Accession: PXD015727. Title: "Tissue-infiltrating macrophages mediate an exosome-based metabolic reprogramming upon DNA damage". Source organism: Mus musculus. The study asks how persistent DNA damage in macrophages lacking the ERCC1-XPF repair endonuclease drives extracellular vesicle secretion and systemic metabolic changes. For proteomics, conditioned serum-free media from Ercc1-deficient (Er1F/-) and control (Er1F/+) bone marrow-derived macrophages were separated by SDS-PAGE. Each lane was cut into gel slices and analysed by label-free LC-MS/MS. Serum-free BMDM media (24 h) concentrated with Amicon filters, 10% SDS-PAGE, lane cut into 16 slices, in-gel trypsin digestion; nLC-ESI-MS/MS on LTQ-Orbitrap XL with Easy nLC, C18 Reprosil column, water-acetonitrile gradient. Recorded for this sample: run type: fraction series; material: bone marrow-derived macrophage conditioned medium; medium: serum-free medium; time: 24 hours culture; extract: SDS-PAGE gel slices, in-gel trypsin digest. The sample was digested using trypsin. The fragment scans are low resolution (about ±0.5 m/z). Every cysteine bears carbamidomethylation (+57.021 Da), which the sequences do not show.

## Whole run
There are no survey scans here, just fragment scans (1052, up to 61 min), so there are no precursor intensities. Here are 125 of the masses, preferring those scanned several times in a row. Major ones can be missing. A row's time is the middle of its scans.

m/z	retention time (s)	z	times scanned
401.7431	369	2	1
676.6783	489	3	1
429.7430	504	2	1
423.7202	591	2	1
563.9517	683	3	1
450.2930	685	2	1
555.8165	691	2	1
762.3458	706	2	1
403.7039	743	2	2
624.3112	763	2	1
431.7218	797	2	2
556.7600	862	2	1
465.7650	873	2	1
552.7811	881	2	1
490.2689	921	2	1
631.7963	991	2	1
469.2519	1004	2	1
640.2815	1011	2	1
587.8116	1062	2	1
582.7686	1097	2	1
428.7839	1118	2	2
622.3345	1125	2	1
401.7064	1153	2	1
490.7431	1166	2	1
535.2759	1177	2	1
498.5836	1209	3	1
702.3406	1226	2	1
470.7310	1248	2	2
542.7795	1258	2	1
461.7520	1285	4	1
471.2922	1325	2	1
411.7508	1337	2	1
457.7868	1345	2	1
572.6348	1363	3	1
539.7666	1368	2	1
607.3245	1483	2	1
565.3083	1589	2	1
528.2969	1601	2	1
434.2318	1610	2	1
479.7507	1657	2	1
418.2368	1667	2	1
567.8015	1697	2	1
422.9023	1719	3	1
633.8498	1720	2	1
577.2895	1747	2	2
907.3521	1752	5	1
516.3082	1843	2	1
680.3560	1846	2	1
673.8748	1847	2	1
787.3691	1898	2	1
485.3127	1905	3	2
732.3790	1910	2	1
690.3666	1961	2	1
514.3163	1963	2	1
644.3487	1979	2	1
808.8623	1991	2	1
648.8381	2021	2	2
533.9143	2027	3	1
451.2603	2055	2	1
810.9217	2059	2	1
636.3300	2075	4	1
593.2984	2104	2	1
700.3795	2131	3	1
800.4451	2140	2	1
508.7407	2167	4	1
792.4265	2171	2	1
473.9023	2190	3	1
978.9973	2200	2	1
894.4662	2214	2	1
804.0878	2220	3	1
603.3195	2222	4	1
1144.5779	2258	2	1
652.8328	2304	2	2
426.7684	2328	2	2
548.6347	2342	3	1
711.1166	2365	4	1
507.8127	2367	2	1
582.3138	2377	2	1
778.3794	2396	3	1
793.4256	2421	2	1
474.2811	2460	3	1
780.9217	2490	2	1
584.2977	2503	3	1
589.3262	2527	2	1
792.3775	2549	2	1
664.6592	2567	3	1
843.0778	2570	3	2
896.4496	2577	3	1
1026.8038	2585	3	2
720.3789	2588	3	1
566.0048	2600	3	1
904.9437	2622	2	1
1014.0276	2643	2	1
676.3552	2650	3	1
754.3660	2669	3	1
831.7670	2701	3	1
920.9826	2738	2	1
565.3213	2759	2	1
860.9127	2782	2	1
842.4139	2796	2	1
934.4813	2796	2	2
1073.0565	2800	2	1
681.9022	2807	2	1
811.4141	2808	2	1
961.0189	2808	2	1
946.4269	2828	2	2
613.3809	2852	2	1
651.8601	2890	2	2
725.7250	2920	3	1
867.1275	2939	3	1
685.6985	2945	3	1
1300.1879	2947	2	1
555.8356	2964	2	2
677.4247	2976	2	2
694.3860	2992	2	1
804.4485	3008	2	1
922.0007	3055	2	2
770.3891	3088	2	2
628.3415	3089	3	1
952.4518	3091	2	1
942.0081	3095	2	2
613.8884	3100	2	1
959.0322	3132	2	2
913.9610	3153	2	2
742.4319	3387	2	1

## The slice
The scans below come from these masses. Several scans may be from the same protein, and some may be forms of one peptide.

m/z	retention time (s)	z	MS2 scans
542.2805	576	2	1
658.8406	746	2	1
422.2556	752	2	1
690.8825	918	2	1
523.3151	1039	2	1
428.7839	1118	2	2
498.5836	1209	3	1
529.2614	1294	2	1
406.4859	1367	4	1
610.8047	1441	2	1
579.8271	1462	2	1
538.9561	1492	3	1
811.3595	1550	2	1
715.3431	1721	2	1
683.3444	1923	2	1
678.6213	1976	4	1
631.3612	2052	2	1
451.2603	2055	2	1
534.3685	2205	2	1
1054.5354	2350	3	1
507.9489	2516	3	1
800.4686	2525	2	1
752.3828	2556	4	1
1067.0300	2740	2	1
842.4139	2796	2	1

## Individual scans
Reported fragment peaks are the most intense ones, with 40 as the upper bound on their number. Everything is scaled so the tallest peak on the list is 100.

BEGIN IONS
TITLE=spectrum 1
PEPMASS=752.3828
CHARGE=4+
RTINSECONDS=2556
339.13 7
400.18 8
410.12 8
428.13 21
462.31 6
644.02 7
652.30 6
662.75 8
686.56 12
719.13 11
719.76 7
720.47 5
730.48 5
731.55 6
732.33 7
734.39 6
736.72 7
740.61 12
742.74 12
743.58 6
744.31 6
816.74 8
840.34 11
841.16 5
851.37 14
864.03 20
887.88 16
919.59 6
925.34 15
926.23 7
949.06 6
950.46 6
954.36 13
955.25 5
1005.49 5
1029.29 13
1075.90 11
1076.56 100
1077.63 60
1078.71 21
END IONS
What each peak is: 864.03 -> b26+++ | 887.88 -> b27+++ | 925.34 -> b28+++ or y19-H2O++ | 851.37 -> y8 | 1029.29 -> b21++ | 954.36 -> b29+++ | 686.56 -> b21+++ | 840.34 -> b25+++ | 816.74 -> b24+++ | 400.18 -> y4-H2O | 339.13 -> b4-NH3 | 950.46 -> y9
Sequence: AVGKEELGKNINADEAAAM[Oxidation]GAVYQAAALSK [90%]
Source protein: Hypoxia up-regulated protein 1 (Hyou1, Q9JKR6)

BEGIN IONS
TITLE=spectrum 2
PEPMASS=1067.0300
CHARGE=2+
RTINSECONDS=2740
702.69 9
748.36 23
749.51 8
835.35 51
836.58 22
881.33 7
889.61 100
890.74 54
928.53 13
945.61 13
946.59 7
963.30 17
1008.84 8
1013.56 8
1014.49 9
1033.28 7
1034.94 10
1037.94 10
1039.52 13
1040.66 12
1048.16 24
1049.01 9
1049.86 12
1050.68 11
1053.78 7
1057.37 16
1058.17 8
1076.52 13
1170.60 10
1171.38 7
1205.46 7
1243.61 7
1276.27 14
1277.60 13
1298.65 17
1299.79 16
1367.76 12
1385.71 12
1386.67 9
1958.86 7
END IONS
What each peak is: 889.61 -> y15++ | 835.35 -> y7 | 748.36 -> y6 | 963.30 -> y8 | 1298.65 -> b11 | 1299.79 -> b11 isotope | 1076.52 -> y9 | 1039.52 -> b9-H2O | 928.53 -> b8 | 1367.76 -> b12-H2O | 1385.71 -> b12 | 1170.60 -> b10 | 1386.67 -> b12 isotope | 749.51 -> y6 isotope | 1958.86 -> b17 | 1205.46 -> y10
Sequence: ELIPQYLAELQSPEEM[Oxidation]AR [99%]
Source protein: Tubulin-specific chaperone D (Tbcd, Q8BYA0)

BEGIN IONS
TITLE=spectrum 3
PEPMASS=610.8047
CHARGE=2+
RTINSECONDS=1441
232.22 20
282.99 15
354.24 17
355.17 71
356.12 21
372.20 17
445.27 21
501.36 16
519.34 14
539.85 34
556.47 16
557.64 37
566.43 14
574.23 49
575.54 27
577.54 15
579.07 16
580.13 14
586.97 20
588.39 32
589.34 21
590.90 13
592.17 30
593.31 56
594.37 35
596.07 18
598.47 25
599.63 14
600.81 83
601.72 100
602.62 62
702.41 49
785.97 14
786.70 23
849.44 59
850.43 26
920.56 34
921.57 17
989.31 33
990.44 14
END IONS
What each peak is: 601.72 -> parent-H2O++ | 849.44 -> y7 | 574.23 -> y5 | 702.41 -> y6 | 920.56 -> y8 | 539.85 -> y10++ | 989.31 -> b10 | 575.54 -> y11++ | 850.43 -> y7 isotope | 445.27 -> y4 | 232.22 -> y2 | 372.20 -> b5 | 354.24 -> b5-H2O | 921.57 -> y8 isotope | 501.36 -> b6-H2O | 282.99 -> b4-H2O | 519.34 -> b6 | 990.44 -> b10 isotope
Sequence: AASAAFQENVGR [99%]
Source protein: Tubulin-specific chaperone D (Tbcd, Q8BYA0)

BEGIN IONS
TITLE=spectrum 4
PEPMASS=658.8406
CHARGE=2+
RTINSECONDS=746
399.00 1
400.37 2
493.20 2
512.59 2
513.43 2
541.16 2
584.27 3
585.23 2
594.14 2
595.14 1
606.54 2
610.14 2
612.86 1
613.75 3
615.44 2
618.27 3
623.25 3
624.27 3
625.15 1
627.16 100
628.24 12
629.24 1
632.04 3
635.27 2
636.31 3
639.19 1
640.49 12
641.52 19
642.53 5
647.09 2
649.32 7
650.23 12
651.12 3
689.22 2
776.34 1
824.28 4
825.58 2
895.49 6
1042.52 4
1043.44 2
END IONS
What each peak is: 895.49 -> b10 | 824.28 -> b9 | 1042.52 -> b11 | 623.25 -> y12++ | 610.14 -> b7-H2O | 1043.44 -> b11 isotope
Sequence: ARGQGASPVAM[Oxidation]QK [99%]
Source protein: Vinculin (Vcl, Q64727)

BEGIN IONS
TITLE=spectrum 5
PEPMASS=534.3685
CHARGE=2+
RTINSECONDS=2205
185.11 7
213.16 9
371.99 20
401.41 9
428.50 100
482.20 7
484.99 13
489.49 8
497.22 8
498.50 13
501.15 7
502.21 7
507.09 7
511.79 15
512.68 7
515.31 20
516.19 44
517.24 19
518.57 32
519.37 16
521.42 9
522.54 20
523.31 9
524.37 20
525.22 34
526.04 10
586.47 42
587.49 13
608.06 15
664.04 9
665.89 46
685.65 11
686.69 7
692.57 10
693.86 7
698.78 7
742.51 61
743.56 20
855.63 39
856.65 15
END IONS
What each peak is: 428.50 -> y8++ | 742.51 -> y7 | 586.47 -> y5 | 855.63 -> y8 | 525.22 -> parent-H2O++ | 371.99 -> y7++ | 743.56 -> y7 isotope | 856.65 -> y8 isotope | 587.49 -> y5 isotope | 484.99 -> y9++ | 685.65 -> y6 | 521.42 -> b6-H2O | 213.16 -> b2 | 401.41 -> y3 | 482.20 -> b5 | 185.11 -> a2
Sequence: VLIGVGKLLR [99%]
Source protein: Splicing factor 3B subunit 3 (Sf3b3, Q921M3)

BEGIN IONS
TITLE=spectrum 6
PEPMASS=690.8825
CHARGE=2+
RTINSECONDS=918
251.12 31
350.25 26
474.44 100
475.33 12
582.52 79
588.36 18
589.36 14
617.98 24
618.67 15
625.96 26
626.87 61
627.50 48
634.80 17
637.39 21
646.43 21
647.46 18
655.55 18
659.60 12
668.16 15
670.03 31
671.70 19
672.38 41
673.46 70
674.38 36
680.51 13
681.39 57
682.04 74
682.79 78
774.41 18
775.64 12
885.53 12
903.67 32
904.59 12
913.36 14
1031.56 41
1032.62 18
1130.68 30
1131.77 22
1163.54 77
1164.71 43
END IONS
What each peak is: 582.52 -> b10++ | 1163.54 -> b10 | 682.04 -> parent-H2O++ | 1164.71 -> b10 isotope | 1031.56 -> y9 | 251.12 -> b2 | 1130.68 -> y10 | 350.25 -> b3 | 617.98 -> b11++ | 1131.77 -> y10 isotope | 646.43 -> b6-H2O | 588.36 -> y5 | 1032.62 -> y9 isotope | 774.41 -> y7 | 885.53 -> y8-H2O
Sequence: IHVKEGERVDAK [99%]
Source protein: Cytoplasmic FMR1-interacting protein 1 (Cyfip1, Q7TMB8)

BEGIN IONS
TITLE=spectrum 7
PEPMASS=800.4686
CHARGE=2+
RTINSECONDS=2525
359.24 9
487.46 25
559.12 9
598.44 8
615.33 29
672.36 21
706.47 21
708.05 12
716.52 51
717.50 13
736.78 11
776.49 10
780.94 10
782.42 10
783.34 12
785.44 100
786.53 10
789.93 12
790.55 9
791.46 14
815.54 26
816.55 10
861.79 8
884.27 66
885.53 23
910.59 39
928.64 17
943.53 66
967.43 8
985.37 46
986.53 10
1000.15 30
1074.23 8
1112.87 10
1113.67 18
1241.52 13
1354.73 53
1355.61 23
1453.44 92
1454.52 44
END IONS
What each peak is: 985.37 -> y10 | 910.59 -> b9-H2O | 615.33 -> b5 | 487.46 -> b4 | 672.36 -> y6 | 1113.67 -> y11 | 928.64 -> b9 | 791.46 -> parent-H2O++ | 1241.52 -> y12 | 783.34 -> b7-NH3 or y8-NH3 | 986.53 -> y10 isotope | 782.42 -> b7-H2O or y8-H2O | 359.24 -> b3 | 967.43 -> y10-H2O | 598.44 -> b5-NH3
Sequence: MVQKKNAAGALDLLK [90%]
Source protein: Transcription elongation factor A protein 1 (Tcea1, P10711)

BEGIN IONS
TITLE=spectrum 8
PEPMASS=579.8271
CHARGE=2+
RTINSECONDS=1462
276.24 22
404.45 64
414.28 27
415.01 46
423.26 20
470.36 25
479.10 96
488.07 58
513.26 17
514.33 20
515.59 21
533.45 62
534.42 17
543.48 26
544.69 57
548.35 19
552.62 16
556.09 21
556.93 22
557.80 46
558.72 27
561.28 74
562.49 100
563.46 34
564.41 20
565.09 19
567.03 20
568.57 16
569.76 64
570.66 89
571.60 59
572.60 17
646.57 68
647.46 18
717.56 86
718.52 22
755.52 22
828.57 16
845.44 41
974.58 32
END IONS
What each peak is: 570.66 -> parent-H2O++ | 717.56 -> y6 | 646.57 -> y5 | 404.45 -> y3 | 533.45 -> y4 | 488.07 -> y8++ | 544.69 -> y9++ | 845.44 -> y7 | 974.58 -> y8 | 414.28 -> a4 | 755.52 -> b7 | 276.24 -> y2 | 718.52 -> y6 isotope | 647.46 -> y5 isotope | 534.42 -> y4 isotope | 513.26 -> b5 | 828.57 -> y7-NH3
Sequence: ALEQALEKTR [99%]
Source protein: Aminopeptidase N (Anpep, P97449)

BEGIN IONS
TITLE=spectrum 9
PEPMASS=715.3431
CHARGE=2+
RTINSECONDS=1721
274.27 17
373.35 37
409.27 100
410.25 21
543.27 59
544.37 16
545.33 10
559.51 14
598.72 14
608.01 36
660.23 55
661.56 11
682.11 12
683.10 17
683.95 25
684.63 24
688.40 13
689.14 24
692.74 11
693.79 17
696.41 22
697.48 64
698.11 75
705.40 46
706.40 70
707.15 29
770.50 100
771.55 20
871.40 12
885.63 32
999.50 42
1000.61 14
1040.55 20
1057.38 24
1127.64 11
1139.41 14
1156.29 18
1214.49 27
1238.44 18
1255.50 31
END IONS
What each peak is: 706.40 -> parent-H2O++ | 1255.50 -> b11 | 696.41 -> b6-H2O | 1040.55 -> y9 | 1238.44 -> b11-NH3 | 1156.29 -> b10 | 274.27 -> y2 | 1139.41 -> b10-NH3 | 1127.64 -> y10
Sequence: [Acetyl]-MESPNLGDNRVR [98%]
Source protein: Methyl-CpG-binding domain protein 4 (Mbd4, Q9Z2D7)

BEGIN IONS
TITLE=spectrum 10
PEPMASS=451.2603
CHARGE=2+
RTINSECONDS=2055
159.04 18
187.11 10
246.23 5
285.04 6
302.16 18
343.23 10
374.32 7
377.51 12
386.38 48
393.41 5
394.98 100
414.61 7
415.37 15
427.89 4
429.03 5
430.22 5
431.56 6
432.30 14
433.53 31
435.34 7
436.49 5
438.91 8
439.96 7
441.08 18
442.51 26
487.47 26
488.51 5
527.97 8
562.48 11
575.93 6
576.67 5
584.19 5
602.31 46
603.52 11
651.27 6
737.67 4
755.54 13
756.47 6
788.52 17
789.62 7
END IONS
What each peak is: 394.98 -> y6++ | 602.31 -> y5 | 487.47 -> y4 | 442.51 -> parent-H2O++ | 302.16 -> y5++ | 159.04 -> imm. W | 788.52 -> y6 | 415.37 -> b3 | 755.54 -> b6 | 374.32 -> y3 | 789.62 -> y6 isotope | 756.47 -> b6 isotope | 246.23 -> y2 | 488.51 -> y4 isotope
Sequence: [Acetyl]-AWDLKVK [99%]
Source protein: Ubiquitin-like protein ISG15 (Isg15, Q64339)

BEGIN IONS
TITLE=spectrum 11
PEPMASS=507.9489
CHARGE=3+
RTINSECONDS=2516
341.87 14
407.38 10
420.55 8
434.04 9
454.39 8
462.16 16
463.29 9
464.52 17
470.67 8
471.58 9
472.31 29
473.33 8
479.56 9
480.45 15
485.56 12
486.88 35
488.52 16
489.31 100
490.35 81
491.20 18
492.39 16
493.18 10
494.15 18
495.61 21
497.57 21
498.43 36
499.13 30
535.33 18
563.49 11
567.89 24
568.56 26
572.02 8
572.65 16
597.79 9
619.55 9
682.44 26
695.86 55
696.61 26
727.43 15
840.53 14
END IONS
What each peak is: 695.86 -> b12++ | 472.31 -> b4 | 682.44 -> y5 | 535.33 -> y4 | 727.43 -> b7 | 341.87 -> y5++ | 840.53 -> b8 | 407.38 -> y3 | 434.04 -> y7++ | 473.33 -> b4 isotope | 420.55 -> b8++ | 454.39 -> b4-H2O
Sequence: KVDEAIALFQKM[Oxidation]L [99%]
Source protein: Valine--tRNA ligase (Vars1, Q9Z1Q9)

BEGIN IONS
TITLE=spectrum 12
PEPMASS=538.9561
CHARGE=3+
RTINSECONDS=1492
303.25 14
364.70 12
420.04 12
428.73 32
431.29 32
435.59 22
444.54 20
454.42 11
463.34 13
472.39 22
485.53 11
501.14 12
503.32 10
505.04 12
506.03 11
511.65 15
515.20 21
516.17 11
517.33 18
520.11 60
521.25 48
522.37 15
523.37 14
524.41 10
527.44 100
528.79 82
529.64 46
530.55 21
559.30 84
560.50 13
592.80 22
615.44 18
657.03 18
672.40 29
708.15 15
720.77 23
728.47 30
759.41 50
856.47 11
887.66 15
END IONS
What each peak is: 559.30 -> y4 | 528.79 -> b10++ | 759.41 -> y6 | 431.29 -> y3 | 428.73 -> b8++ | 728.47 -> b7 | 672.40 -> y5 | 592.80 -> b11++ | 472.39 -> b9++ | 444.54 -> y7++ | 657.03 -> b12++ | 615.44 -> b6 | 887.66 -> y7 | 303.25 -> y2 | 463.34 -> b9-H2O++ | 364.70 -> b7++ | 501.14 -> y8++ | 856.47 -> b8
Sequence: ASKEQALQSLQQQR [99%]
Source protein: Early endosome antigen 1 (Eea1, Q8BL66)

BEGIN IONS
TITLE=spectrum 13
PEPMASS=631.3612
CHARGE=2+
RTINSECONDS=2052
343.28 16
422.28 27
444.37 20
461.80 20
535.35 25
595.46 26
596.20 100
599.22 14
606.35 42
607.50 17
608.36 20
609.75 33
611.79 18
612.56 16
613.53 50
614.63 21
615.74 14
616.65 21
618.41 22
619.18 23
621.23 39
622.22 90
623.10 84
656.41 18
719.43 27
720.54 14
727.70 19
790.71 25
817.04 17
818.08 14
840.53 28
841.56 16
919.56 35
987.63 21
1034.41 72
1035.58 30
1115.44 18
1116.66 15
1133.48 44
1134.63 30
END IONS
What each peak is: 622.22 -> parent-H2O++ | 1034.41 -> y9 | 1133.48 -> y10 | 606.35 -> y5 | 919.56 -> y8 | 1134.63 -> y10 isotope | 1035.58 -> y9 isotope | 840.53 -> b8 | 422.28 -> y3 | 719.43 -> y6 | 535.35 -> y4 | 987.63 -> b9 | 444.37 -> a4 | 656.41 -> b6 | 607.50 -> y5 isotope | 841.56 -> b8 isotope | 343.28 -> b3 | 720.54 -> y6 isotope
Sequence: KVDEAIALFQK [99%]
Source protein: Valine--tRNA ligase (Vars1, Q9Z1Q9)

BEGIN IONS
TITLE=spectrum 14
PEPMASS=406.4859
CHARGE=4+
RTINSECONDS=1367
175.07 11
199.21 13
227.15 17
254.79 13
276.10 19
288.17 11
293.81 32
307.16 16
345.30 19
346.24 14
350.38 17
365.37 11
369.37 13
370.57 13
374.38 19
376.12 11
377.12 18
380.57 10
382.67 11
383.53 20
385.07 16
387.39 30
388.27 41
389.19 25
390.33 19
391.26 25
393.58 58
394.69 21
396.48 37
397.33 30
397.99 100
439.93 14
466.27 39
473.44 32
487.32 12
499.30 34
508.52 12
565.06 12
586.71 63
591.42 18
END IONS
What each peak is: 473.44 -> y9++ | 374.38 -> y7++ | 377.12 -> b4-H2O | 254.79 -> b5++ | 175.07 -> y1 | 288.17 -> y2
Sequence: SHGILLGVVGSDVTLR [90%]
Source protein: Voltage-dependent calcium channel subunit alpha-2/delta-4 (Cacna2d4, Q5RJF7)

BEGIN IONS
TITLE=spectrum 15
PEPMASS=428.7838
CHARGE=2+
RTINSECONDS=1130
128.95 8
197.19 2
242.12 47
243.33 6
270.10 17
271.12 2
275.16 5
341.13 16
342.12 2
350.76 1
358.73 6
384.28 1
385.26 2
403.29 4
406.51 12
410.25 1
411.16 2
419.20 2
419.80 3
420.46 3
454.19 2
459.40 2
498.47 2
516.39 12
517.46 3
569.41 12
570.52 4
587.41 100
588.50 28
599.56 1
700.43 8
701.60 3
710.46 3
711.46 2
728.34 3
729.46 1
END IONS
What each peak is: 587.41 -> y6 | 242.12 -> a2 | 588.50 -> y6 isotope | 270.10 -> b2 | 569.41 -> y6-H2O | 275.16 -> y3 | 403.29 -> y4 | 570.52 -> y6-H2O isotope | 419.80 -> parent-H2O++ | 710.46 -> b7 | 454.19 -> b4 | 711.46 -> b7 isotope
Sequence: [Acetyl]-VKLAKAGK [60%]; alternatively [Acetyl]-VKALKAGK [35%]
The order of two neighbouring residues is in doubt.
Source protein: Nucleolin (Ncl, P09405), if the peptide is right

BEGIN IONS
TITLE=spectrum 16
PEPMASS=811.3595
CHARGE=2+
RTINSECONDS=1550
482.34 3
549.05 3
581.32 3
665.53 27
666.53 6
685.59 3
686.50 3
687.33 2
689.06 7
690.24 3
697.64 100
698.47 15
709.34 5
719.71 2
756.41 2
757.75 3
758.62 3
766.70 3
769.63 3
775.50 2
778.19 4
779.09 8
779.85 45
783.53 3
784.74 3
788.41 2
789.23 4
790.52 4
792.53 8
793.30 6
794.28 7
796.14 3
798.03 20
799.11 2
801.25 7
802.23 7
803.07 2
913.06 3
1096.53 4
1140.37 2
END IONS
What each peak is: 697.64 -> y11++ | 709.34 -> y5 | 1096.53 -> y8 | 482.34 -> y3 | 581.32 -> y4
Sequence: [Acetyl]-ADPAECNIKVM[Oxidation]CR [99%]
Source protein: Kinesin-1 heavy chain (Kif5b, Q61768)

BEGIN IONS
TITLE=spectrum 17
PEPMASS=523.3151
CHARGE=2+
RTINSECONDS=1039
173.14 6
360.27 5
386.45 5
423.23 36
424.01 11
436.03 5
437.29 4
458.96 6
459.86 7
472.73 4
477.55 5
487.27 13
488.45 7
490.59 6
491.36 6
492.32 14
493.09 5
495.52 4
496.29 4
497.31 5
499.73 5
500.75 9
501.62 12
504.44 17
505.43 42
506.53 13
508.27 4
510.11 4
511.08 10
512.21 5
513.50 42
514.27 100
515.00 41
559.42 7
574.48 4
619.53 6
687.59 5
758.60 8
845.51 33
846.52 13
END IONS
What each peak is: 514.27 -> parent-H2O++ | 423.23 -> y8++ | 845.51 -> y8 | 846.52 -> y8 isotope | 758.60 -> y7 | 173.14 -> a2 | 687.59 -> y6 | 574.48 -> y5
Sequence: TVSALKTTPK [90%]
Source protein: Xanthine dehydrogenase/oxidase (Xdh, Q00519)

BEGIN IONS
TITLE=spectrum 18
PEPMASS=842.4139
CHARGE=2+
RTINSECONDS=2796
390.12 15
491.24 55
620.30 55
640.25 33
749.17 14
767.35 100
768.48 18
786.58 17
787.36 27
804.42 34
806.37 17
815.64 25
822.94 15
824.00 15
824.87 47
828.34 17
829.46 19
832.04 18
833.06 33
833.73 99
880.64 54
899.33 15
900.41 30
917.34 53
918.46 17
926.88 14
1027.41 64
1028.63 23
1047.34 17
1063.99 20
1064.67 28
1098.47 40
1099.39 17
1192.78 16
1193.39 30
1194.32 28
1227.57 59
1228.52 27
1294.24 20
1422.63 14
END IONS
What each peak is: 767.35 -> y6 | 833.73 -> parent-H2O++ | 1027.41 -> y8 | 1227.57 -> y10 | 491.24 -> y4 | 620.30 -> y5 | 880.64 -> y7 | 917.34 -> b9 | 1098.47 -> y9 | 804.42 -> b8 | 640.25 -> b7-NH3 | 900.41 -> b9-NH3 | 1193.39 -> b11 | 1194.32 -> b11 isotope | 1064.67 -> b10 | 787.36 -> b8-NH3 | 1228.52 -> y10 isotope | 768.48 -> y6 isotope | 918.46 -> b9 isotope | 1099.39 -> y9 isotope | 390.12 -> y3 | 899.33 -> b9-H2O | 1422.63 -> b13
Sequence: AANSLEAFIFETQDK [99%]
Source protein: Hypoxia up-regulated protein 1 (Hyou1, Q9JKR6)

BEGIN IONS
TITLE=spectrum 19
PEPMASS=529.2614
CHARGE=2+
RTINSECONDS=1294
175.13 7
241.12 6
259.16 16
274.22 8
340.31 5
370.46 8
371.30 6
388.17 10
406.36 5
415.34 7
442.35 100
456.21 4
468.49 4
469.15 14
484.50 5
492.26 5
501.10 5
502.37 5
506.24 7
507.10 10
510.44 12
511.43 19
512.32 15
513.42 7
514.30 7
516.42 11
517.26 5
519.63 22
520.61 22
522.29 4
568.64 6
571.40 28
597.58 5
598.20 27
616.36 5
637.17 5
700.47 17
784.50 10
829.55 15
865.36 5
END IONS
What each peak is: 442.35 -> y4 | 571.40 -> y5 | 700.47 -> y6 | 829.55 -> y7 | 415.34 -> y7++ | 175.13 -> y1 | 340.31 -> b3-H2O | 616.36 -> b5 | 865.36 -> b8-H2O
Sequence: EVEEEPGLR [90%]

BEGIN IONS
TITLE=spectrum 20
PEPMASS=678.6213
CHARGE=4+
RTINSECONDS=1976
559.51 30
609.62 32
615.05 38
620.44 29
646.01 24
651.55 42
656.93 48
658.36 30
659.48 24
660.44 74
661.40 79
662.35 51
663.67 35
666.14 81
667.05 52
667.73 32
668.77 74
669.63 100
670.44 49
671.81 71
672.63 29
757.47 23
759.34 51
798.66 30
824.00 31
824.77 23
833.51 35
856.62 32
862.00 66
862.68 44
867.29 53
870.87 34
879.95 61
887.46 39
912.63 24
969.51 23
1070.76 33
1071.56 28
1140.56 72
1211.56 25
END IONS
What each peak is: 660.44 -> y5 | 668.77 -> y11++ | 759.34 -> y6 | 887.46 -> b8 | 856.62 -> y14++ | 969.51 -> y8
Sequence: NLYGRLGLILFDHMVPLVEEINR [90%]
Source protein: Integrator complex subunit 15 (Ints15, Q8BGA7)

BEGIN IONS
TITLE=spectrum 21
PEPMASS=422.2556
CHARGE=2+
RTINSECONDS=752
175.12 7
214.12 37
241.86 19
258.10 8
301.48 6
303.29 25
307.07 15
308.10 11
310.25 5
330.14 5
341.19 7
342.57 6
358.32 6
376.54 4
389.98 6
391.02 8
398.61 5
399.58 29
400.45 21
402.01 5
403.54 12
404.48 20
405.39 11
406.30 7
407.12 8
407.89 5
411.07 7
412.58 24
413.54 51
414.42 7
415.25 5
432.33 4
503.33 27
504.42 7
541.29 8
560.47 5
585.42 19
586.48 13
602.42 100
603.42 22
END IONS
What each peak is: 602.42 -> y6 | 413.54 -> parent-H2O++ | 214.12 -> a2 or y2-H2O | 503.33 -> y5 | 303.29 -> y3 | 603.42 -> y6 isotope | 585.42 -> y6-NH3 | 541.29 -> b5 | 175.12 -> y1 | 341.19 -> b3 | 504.42 -> y5 isotope | 432.33 -> y4
Sequence: KLVAEAGR [95%]
Source protein: Solute carrier family 38 member 10 (Slc38a10, Q5I012)

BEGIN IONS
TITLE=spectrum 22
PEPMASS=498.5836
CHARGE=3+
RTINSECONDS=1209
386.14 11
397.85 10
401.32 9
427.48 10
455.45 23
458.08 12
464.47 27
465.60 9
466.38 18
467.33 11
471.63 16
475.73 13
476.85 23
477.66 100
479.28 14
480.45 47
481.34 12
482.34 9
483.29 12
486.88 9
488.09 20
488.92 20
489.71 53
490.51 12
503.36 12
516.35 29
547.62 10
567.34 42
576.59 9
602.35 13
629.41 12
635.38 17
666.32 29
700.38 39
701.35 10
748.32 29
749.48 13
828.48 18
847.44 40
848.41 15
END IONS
What each peak is: 489.71 -> y9++ | 567.34 -> y5 | 700.38 -> b6 | 666.32 -> y6 | 516.35 -> b4 | 464.47 -> b8++ | 455.45 -> b8-H2O++ | 828.48 -> b7 | 466.38 -> y4 | 629.41 -> b5 | 701.35 -> b6 isotope | 547.62 -> y10++ | 397.85 -> y7++ | 401.32 -> b3
Sequence: REDDIAKVTSGM[Oxidation]R [99%]
Source protein: Xanthine dehydrogenase/oxidase (Xdh, Q00519)

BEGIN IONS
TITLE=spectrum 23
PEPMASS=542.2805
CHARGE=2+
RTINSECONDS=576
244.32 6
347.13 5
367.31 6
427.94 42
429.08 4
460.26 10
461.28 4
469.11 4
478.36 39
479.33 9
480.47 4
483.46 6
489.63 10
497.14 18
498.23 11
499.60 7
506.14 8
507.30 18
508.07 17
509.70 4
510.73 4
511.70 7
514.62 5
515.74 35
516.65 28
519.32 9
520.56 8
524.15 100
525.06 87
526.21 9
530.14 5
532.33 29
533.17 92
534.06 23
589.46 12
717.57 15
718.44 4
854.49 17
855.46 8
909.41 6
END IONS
What each peak is: 533.17 -> parent-H2O++ | 427.94 -> y7++ | 478.36 -> b4-NH3 | 854.49 -> y7 | 717.57 -> y6 | 589.46 -> y5 | 460.26 -> y4 | 479.33 -> b4-NH3 isotope | 855.46 -> y7 isotope | 367.31 -> b3 | 909.41 -> b8 | 347.13 -> y3 | 718.44 -> y6 isotope
Sequence: TQHKELGDR [99%]
Source protein: Early endosome antigen 1 (Eea1, Q8BL66)

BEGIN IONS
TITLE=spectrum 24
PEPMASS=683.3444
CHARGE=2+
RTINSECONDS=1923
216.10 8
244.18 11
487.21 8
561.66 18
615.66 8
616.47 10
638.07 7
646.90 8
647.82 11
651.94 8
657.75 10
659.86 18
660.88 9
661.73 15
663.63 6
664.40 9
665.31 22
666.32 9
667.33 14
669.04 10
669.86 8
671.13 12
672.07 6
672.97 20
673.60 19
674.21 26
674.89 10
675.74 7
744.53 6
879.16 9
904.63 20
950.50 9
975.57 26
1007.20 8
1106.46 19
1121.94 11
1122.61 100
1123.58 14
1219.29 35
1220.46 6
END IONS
What each peak is: 1122.61 -> y10 | 1219.29 -> b11 | 674.21 -> parent-H2O++ | 1123.58 -> y10 isotope | 244.18 -> b2 | 616.47 -> b5 | 216.10 -> a2 | 1220.46 -> b11 isotope | 663.63 -> y6
Sequence: RSDAWSTTASRK [40%]; alternatively none of these [60%]
Source protein: Regulator of telomere elongation helicase 1 (Rtel1, Q0VGM9), if the peptide is right

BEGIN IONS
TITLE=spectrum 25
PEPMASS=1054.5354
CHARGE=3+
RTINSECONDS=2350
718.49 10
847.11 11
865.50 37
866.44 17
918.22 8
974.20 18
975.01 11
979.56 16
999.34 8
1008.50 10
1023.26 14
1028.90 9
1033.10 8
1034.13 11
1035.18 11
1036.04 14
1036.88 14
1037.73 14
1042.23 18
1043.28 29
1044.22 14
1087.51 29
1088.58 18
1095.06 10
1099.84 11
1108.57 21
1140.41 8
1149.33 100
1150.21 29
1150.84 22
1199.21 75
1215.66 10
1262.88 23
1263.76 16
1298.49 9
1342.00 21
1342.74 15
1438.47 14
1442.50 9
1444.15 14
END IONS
What each peak is: 1149.33 -> y20++ | 865.50 -> b9 | 1087.51 -> y9 | 1262.88 -> y22++ | 1342.00 -> y24++ | 974.20 -> b19++ or y8 | 1088.58 -> y9 isotope | 866.44 -> b9 isotope | 979.56 -> y17++ | 1215.66 -> y10 | 718.49 -> y6 | 1298.49 -> y23++
Sequence: AASSYSAKVPLEVQEADEAKLQQTEAELR [90%]
Source protein: Valine--tRNA ligase (Vars1, Q9Z1Q9)

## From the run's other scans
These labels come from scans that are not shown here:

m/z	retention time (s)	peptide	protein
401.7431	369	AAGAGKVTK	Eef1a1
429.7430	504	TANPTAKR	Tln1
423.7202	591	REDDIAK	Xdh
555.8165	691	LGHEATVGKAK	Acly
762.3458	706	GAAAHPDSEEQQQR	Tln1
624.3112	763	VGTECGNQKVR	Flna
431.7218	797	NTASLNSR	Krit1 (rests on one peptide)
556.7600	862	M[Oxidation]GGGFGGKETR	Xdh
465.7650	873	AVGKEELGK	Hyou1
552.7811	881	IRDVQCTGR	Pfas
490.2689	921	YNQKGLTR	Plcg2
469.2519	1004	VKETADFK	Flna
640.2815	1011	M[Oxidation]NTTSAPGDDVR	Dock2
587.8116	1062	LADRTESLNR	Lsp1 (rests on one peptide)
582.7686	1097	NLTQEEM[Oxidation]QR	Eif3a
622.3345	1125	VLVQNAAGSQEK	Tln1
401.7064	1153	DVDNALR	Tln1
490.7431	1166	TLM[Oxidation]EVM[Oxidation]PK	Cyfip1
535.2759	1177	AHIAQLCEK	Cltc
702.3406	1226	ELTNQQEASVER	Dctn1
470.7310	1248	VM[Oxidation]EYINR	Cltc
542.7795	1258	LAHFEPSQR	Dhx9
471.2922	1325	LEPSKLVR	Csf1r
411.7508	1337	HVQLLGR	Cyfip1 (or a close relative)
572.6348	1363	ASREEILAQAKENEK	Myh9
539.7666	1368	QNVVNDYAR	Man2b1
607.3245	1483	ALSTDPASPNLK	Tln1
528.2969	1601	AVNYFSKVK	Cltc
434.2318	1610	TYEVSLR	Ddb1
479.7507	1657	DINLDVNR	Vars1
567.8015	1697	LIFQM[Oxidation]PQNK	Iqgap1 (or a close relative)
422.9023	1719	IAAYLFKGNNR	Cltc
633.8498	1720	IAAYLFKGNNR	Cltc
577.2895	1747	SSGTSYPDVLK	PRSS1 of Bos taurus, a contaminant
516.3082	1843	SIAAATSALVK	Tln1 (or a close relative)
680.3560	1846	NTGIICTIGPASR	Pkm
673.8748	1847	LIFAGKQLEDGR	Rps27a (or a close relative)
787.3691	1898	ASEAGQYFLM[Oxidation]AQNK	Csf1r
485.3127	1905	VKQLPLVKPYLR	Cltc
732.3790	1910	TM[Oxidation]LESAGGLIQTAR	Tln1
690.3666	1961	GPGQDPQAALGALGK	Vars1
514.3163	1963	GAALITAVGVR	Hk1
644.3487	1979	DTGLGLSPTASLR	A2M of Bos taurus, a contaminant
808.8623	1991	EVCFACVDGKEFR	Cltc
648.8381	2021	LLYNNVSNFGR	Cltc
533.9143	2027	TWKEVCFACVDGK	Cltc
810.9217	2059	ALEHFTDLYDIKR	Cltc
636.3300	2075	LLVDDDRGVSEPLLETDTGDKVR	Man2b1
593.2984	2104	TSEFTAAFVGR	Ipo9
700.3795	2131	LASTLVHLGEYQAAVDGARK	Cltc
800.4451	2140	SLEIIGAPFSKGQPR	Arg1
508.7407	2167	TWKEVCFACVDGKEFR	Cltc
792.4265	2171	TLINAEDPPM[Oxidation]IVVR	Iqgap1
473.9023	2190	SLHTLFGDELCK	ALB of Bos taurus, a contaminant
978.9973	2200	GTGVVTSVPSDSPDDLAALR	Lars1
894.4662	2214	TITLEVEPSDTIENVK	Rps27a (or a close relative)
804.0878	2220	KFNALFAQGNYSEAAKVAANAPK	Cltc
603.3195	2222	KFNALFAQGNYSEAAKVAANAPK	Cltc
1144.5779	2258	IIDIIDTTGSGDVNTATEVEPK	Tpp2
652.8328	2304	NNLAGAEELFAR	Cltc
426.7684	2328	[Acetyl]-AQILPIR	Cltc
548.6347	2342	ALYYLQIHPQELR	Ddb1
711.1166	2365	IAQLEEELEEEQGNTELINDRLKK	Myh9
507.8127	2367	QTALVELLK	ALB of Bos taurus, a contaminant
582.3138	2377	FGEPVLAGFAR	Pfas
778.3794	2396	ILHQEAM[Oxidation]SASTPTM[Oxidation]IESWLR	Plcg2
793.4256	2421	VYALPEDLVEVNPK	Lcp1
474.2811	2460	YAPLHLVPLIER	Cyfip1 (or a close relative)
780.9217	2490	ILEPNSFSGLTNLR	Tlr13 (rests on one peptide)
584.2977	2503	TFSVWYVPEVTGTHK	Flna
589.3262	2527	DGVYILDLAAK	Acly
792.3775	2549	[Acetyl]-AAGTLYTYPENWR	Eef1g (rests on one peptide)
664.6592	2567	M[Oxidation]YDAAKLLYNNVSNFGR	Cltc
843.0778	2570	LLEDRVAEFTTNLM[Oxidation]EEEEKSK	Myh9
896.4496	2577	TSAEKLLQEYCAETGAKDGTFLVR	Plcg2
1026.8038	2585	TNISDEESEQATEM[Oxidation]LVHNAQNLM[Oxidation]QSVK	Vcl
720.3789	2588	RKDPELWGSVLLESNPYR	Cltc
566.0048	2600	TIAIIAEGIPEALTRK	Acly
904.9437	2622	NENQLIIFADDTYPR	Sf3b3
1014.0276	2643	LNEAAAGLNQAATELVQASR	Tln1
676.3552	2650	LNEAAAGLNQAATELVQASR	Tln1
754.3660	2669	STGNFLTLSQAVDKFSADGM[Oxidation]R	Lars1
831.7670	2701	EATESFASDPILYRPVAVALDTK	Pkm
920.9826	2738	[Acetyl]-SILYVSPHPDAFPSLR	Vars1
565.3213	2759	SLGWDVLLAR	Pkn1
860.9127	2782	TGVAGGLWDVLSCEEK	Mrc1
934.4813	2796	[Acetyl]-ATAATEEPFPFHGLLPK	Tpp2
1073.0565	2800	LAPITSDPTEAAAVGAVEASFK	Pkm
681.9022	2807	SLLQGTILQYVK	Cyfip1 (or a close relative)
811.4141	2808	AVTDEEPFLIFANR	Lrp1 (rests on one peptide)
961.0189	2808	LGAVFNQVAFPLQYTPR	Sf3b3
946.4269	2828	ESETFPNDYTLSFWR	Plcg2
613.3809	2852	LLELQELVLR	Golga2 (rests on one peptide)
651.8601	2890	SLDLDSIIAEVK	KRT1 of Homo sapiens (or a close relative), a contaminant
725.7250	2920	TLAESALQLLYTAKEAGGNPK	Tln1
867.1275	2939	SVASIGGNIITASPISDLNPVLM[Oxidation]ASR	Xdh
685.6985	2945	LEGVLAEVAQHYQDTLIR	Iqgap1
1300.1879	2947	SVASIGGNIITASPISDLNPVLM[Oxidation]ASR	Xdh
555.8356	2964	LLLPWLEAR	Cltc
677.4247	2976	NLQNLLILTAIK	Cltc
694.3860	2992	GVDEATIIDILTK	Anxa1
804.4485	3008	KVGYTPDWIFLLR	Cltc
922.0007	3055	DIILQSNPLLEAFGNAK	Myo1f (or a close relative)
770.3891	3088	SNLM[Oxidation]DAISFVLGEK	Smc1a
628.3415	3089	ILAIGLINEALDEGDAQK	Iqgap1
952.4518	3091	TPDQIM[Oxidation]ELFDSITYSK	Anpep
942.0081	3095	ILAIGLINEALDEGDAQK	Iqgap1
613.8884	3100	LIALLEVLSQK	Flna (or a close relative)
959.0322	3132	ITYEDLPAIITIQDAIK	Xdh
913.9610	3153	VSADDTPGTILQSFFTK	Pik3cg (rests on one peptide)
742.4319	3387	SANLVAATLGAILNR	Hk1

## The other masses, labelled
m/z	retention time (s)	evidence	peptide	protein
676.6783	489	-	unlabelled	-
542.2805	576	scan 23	TQHKELGDR	Eea1
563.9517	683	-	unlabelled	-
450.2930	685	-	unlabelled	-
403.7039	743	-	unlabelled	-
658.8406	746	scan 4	ARGQGASPVAM[Oxidation]QK	Vcl
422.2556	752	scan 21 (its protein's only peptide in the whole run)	KLVAEAGR	Slc38a10 (rests on one peptide)
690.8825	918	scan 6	IHVKEGERVDAK	Cyfip1
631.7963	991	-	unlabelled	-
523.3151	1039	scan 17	TVSALKTTPK	Xdh
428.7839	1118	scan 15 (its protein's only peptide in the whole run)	[Acetyl]-VKLAKAGK (uncertain)	Ncl, if the peptide is right (rests on one peptide)
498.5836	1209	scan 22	REDDIAKVTSGM[Oxidation]R	Xdh
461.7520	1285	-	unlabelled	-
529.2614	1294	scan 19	EVEEEPGLR	-
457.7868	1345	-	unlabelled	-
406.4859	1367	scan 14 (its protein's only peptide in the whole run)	SHGILLGVVGSDVTLR	Cacna2d4 (rests on one peptide)
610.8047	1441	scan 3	AASAAFQENVGR	Tbcd
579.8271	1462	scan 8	ALEQALEKTR	Anpep
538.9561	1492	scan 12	ASKEQALQSLQQQR	Eea1
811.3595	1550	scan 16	[Acetyl]-ADPAECNIKVM[Oxidation]CR	Kif5b
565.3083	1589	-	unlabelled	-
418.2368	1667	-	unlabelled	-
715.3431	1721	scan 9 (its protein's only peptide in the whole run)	[Acetyl]-MESPNLGDNRVR	Mbd4 (rests on one peptide)
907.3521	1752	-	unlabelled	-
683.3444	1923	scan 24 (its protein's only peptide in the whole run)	RSDAWSTTASRK (only a guess)	Rtel1, if the peptide is right (rests on one peptide)
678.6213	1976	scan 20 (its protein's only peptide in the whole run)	NLYGRLGLILFDHMVPLVEEINR	Ints15 (rests on one peptide)
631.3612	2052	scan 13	KVDEAIALFQK	Vars1
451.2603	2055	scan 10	[Acetyl]-AWDLKVK	Isg15
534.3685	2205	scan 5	VLIGVGKLLR	Sf3b3
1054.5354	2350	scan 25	AASSYSAKVPLEVQEADEAKLQQTEAELR	Vars1
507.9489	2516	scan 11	KVDEAIALFQKM[Oxidation]L	Vars1
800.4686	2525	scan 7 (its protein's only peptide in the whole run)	MVQKKNAAGALDLLK	Tcea1 (rests on one peptide)
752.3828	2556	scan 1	AVGKEELGKNINADEAAAM[Oxidation]GAVYQAAALSK	Hyou1
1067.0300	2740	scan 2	ELIPQYLAELQSPEEM[Oxidation]AR	Tbcd
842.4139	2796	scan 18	AANSLEAFIFETQDK	Hyou1

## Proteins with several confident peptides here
- Scans 1 and 18: 2 peptides of Hypoxia up-regulated protein 1 (Hyou1, Q9JKR6). These scans cover residues 399-428 and 739-753 of its 999 residues.
- Scans 2 and 3: 2 peptides of Tubulin-specific chaperone D (Tbcd, Q8BYA0). These scans cover residues 511-522 and 757-774 of its 1196 residues.
- Scans 11, 13 and 25: 3 peptides of Valine--tRNA ligase (Vars1, Q9Z1Q9). These scans cover residues 1222-1263 of its 1263 residues.
- Scans 12 and 23: 2 peptides of Early endosome antigen 1 (Eea1, Q8BL66). These scans cover residues 744-757 and 825-833 of its 1411 residues.
- Scans 17 and 22: 2 peptides of Xanthine dehydrogenase/oxidase (Xdh, Q00519). These scans cover residues 429-441 and 465-474 of its 1335 residues.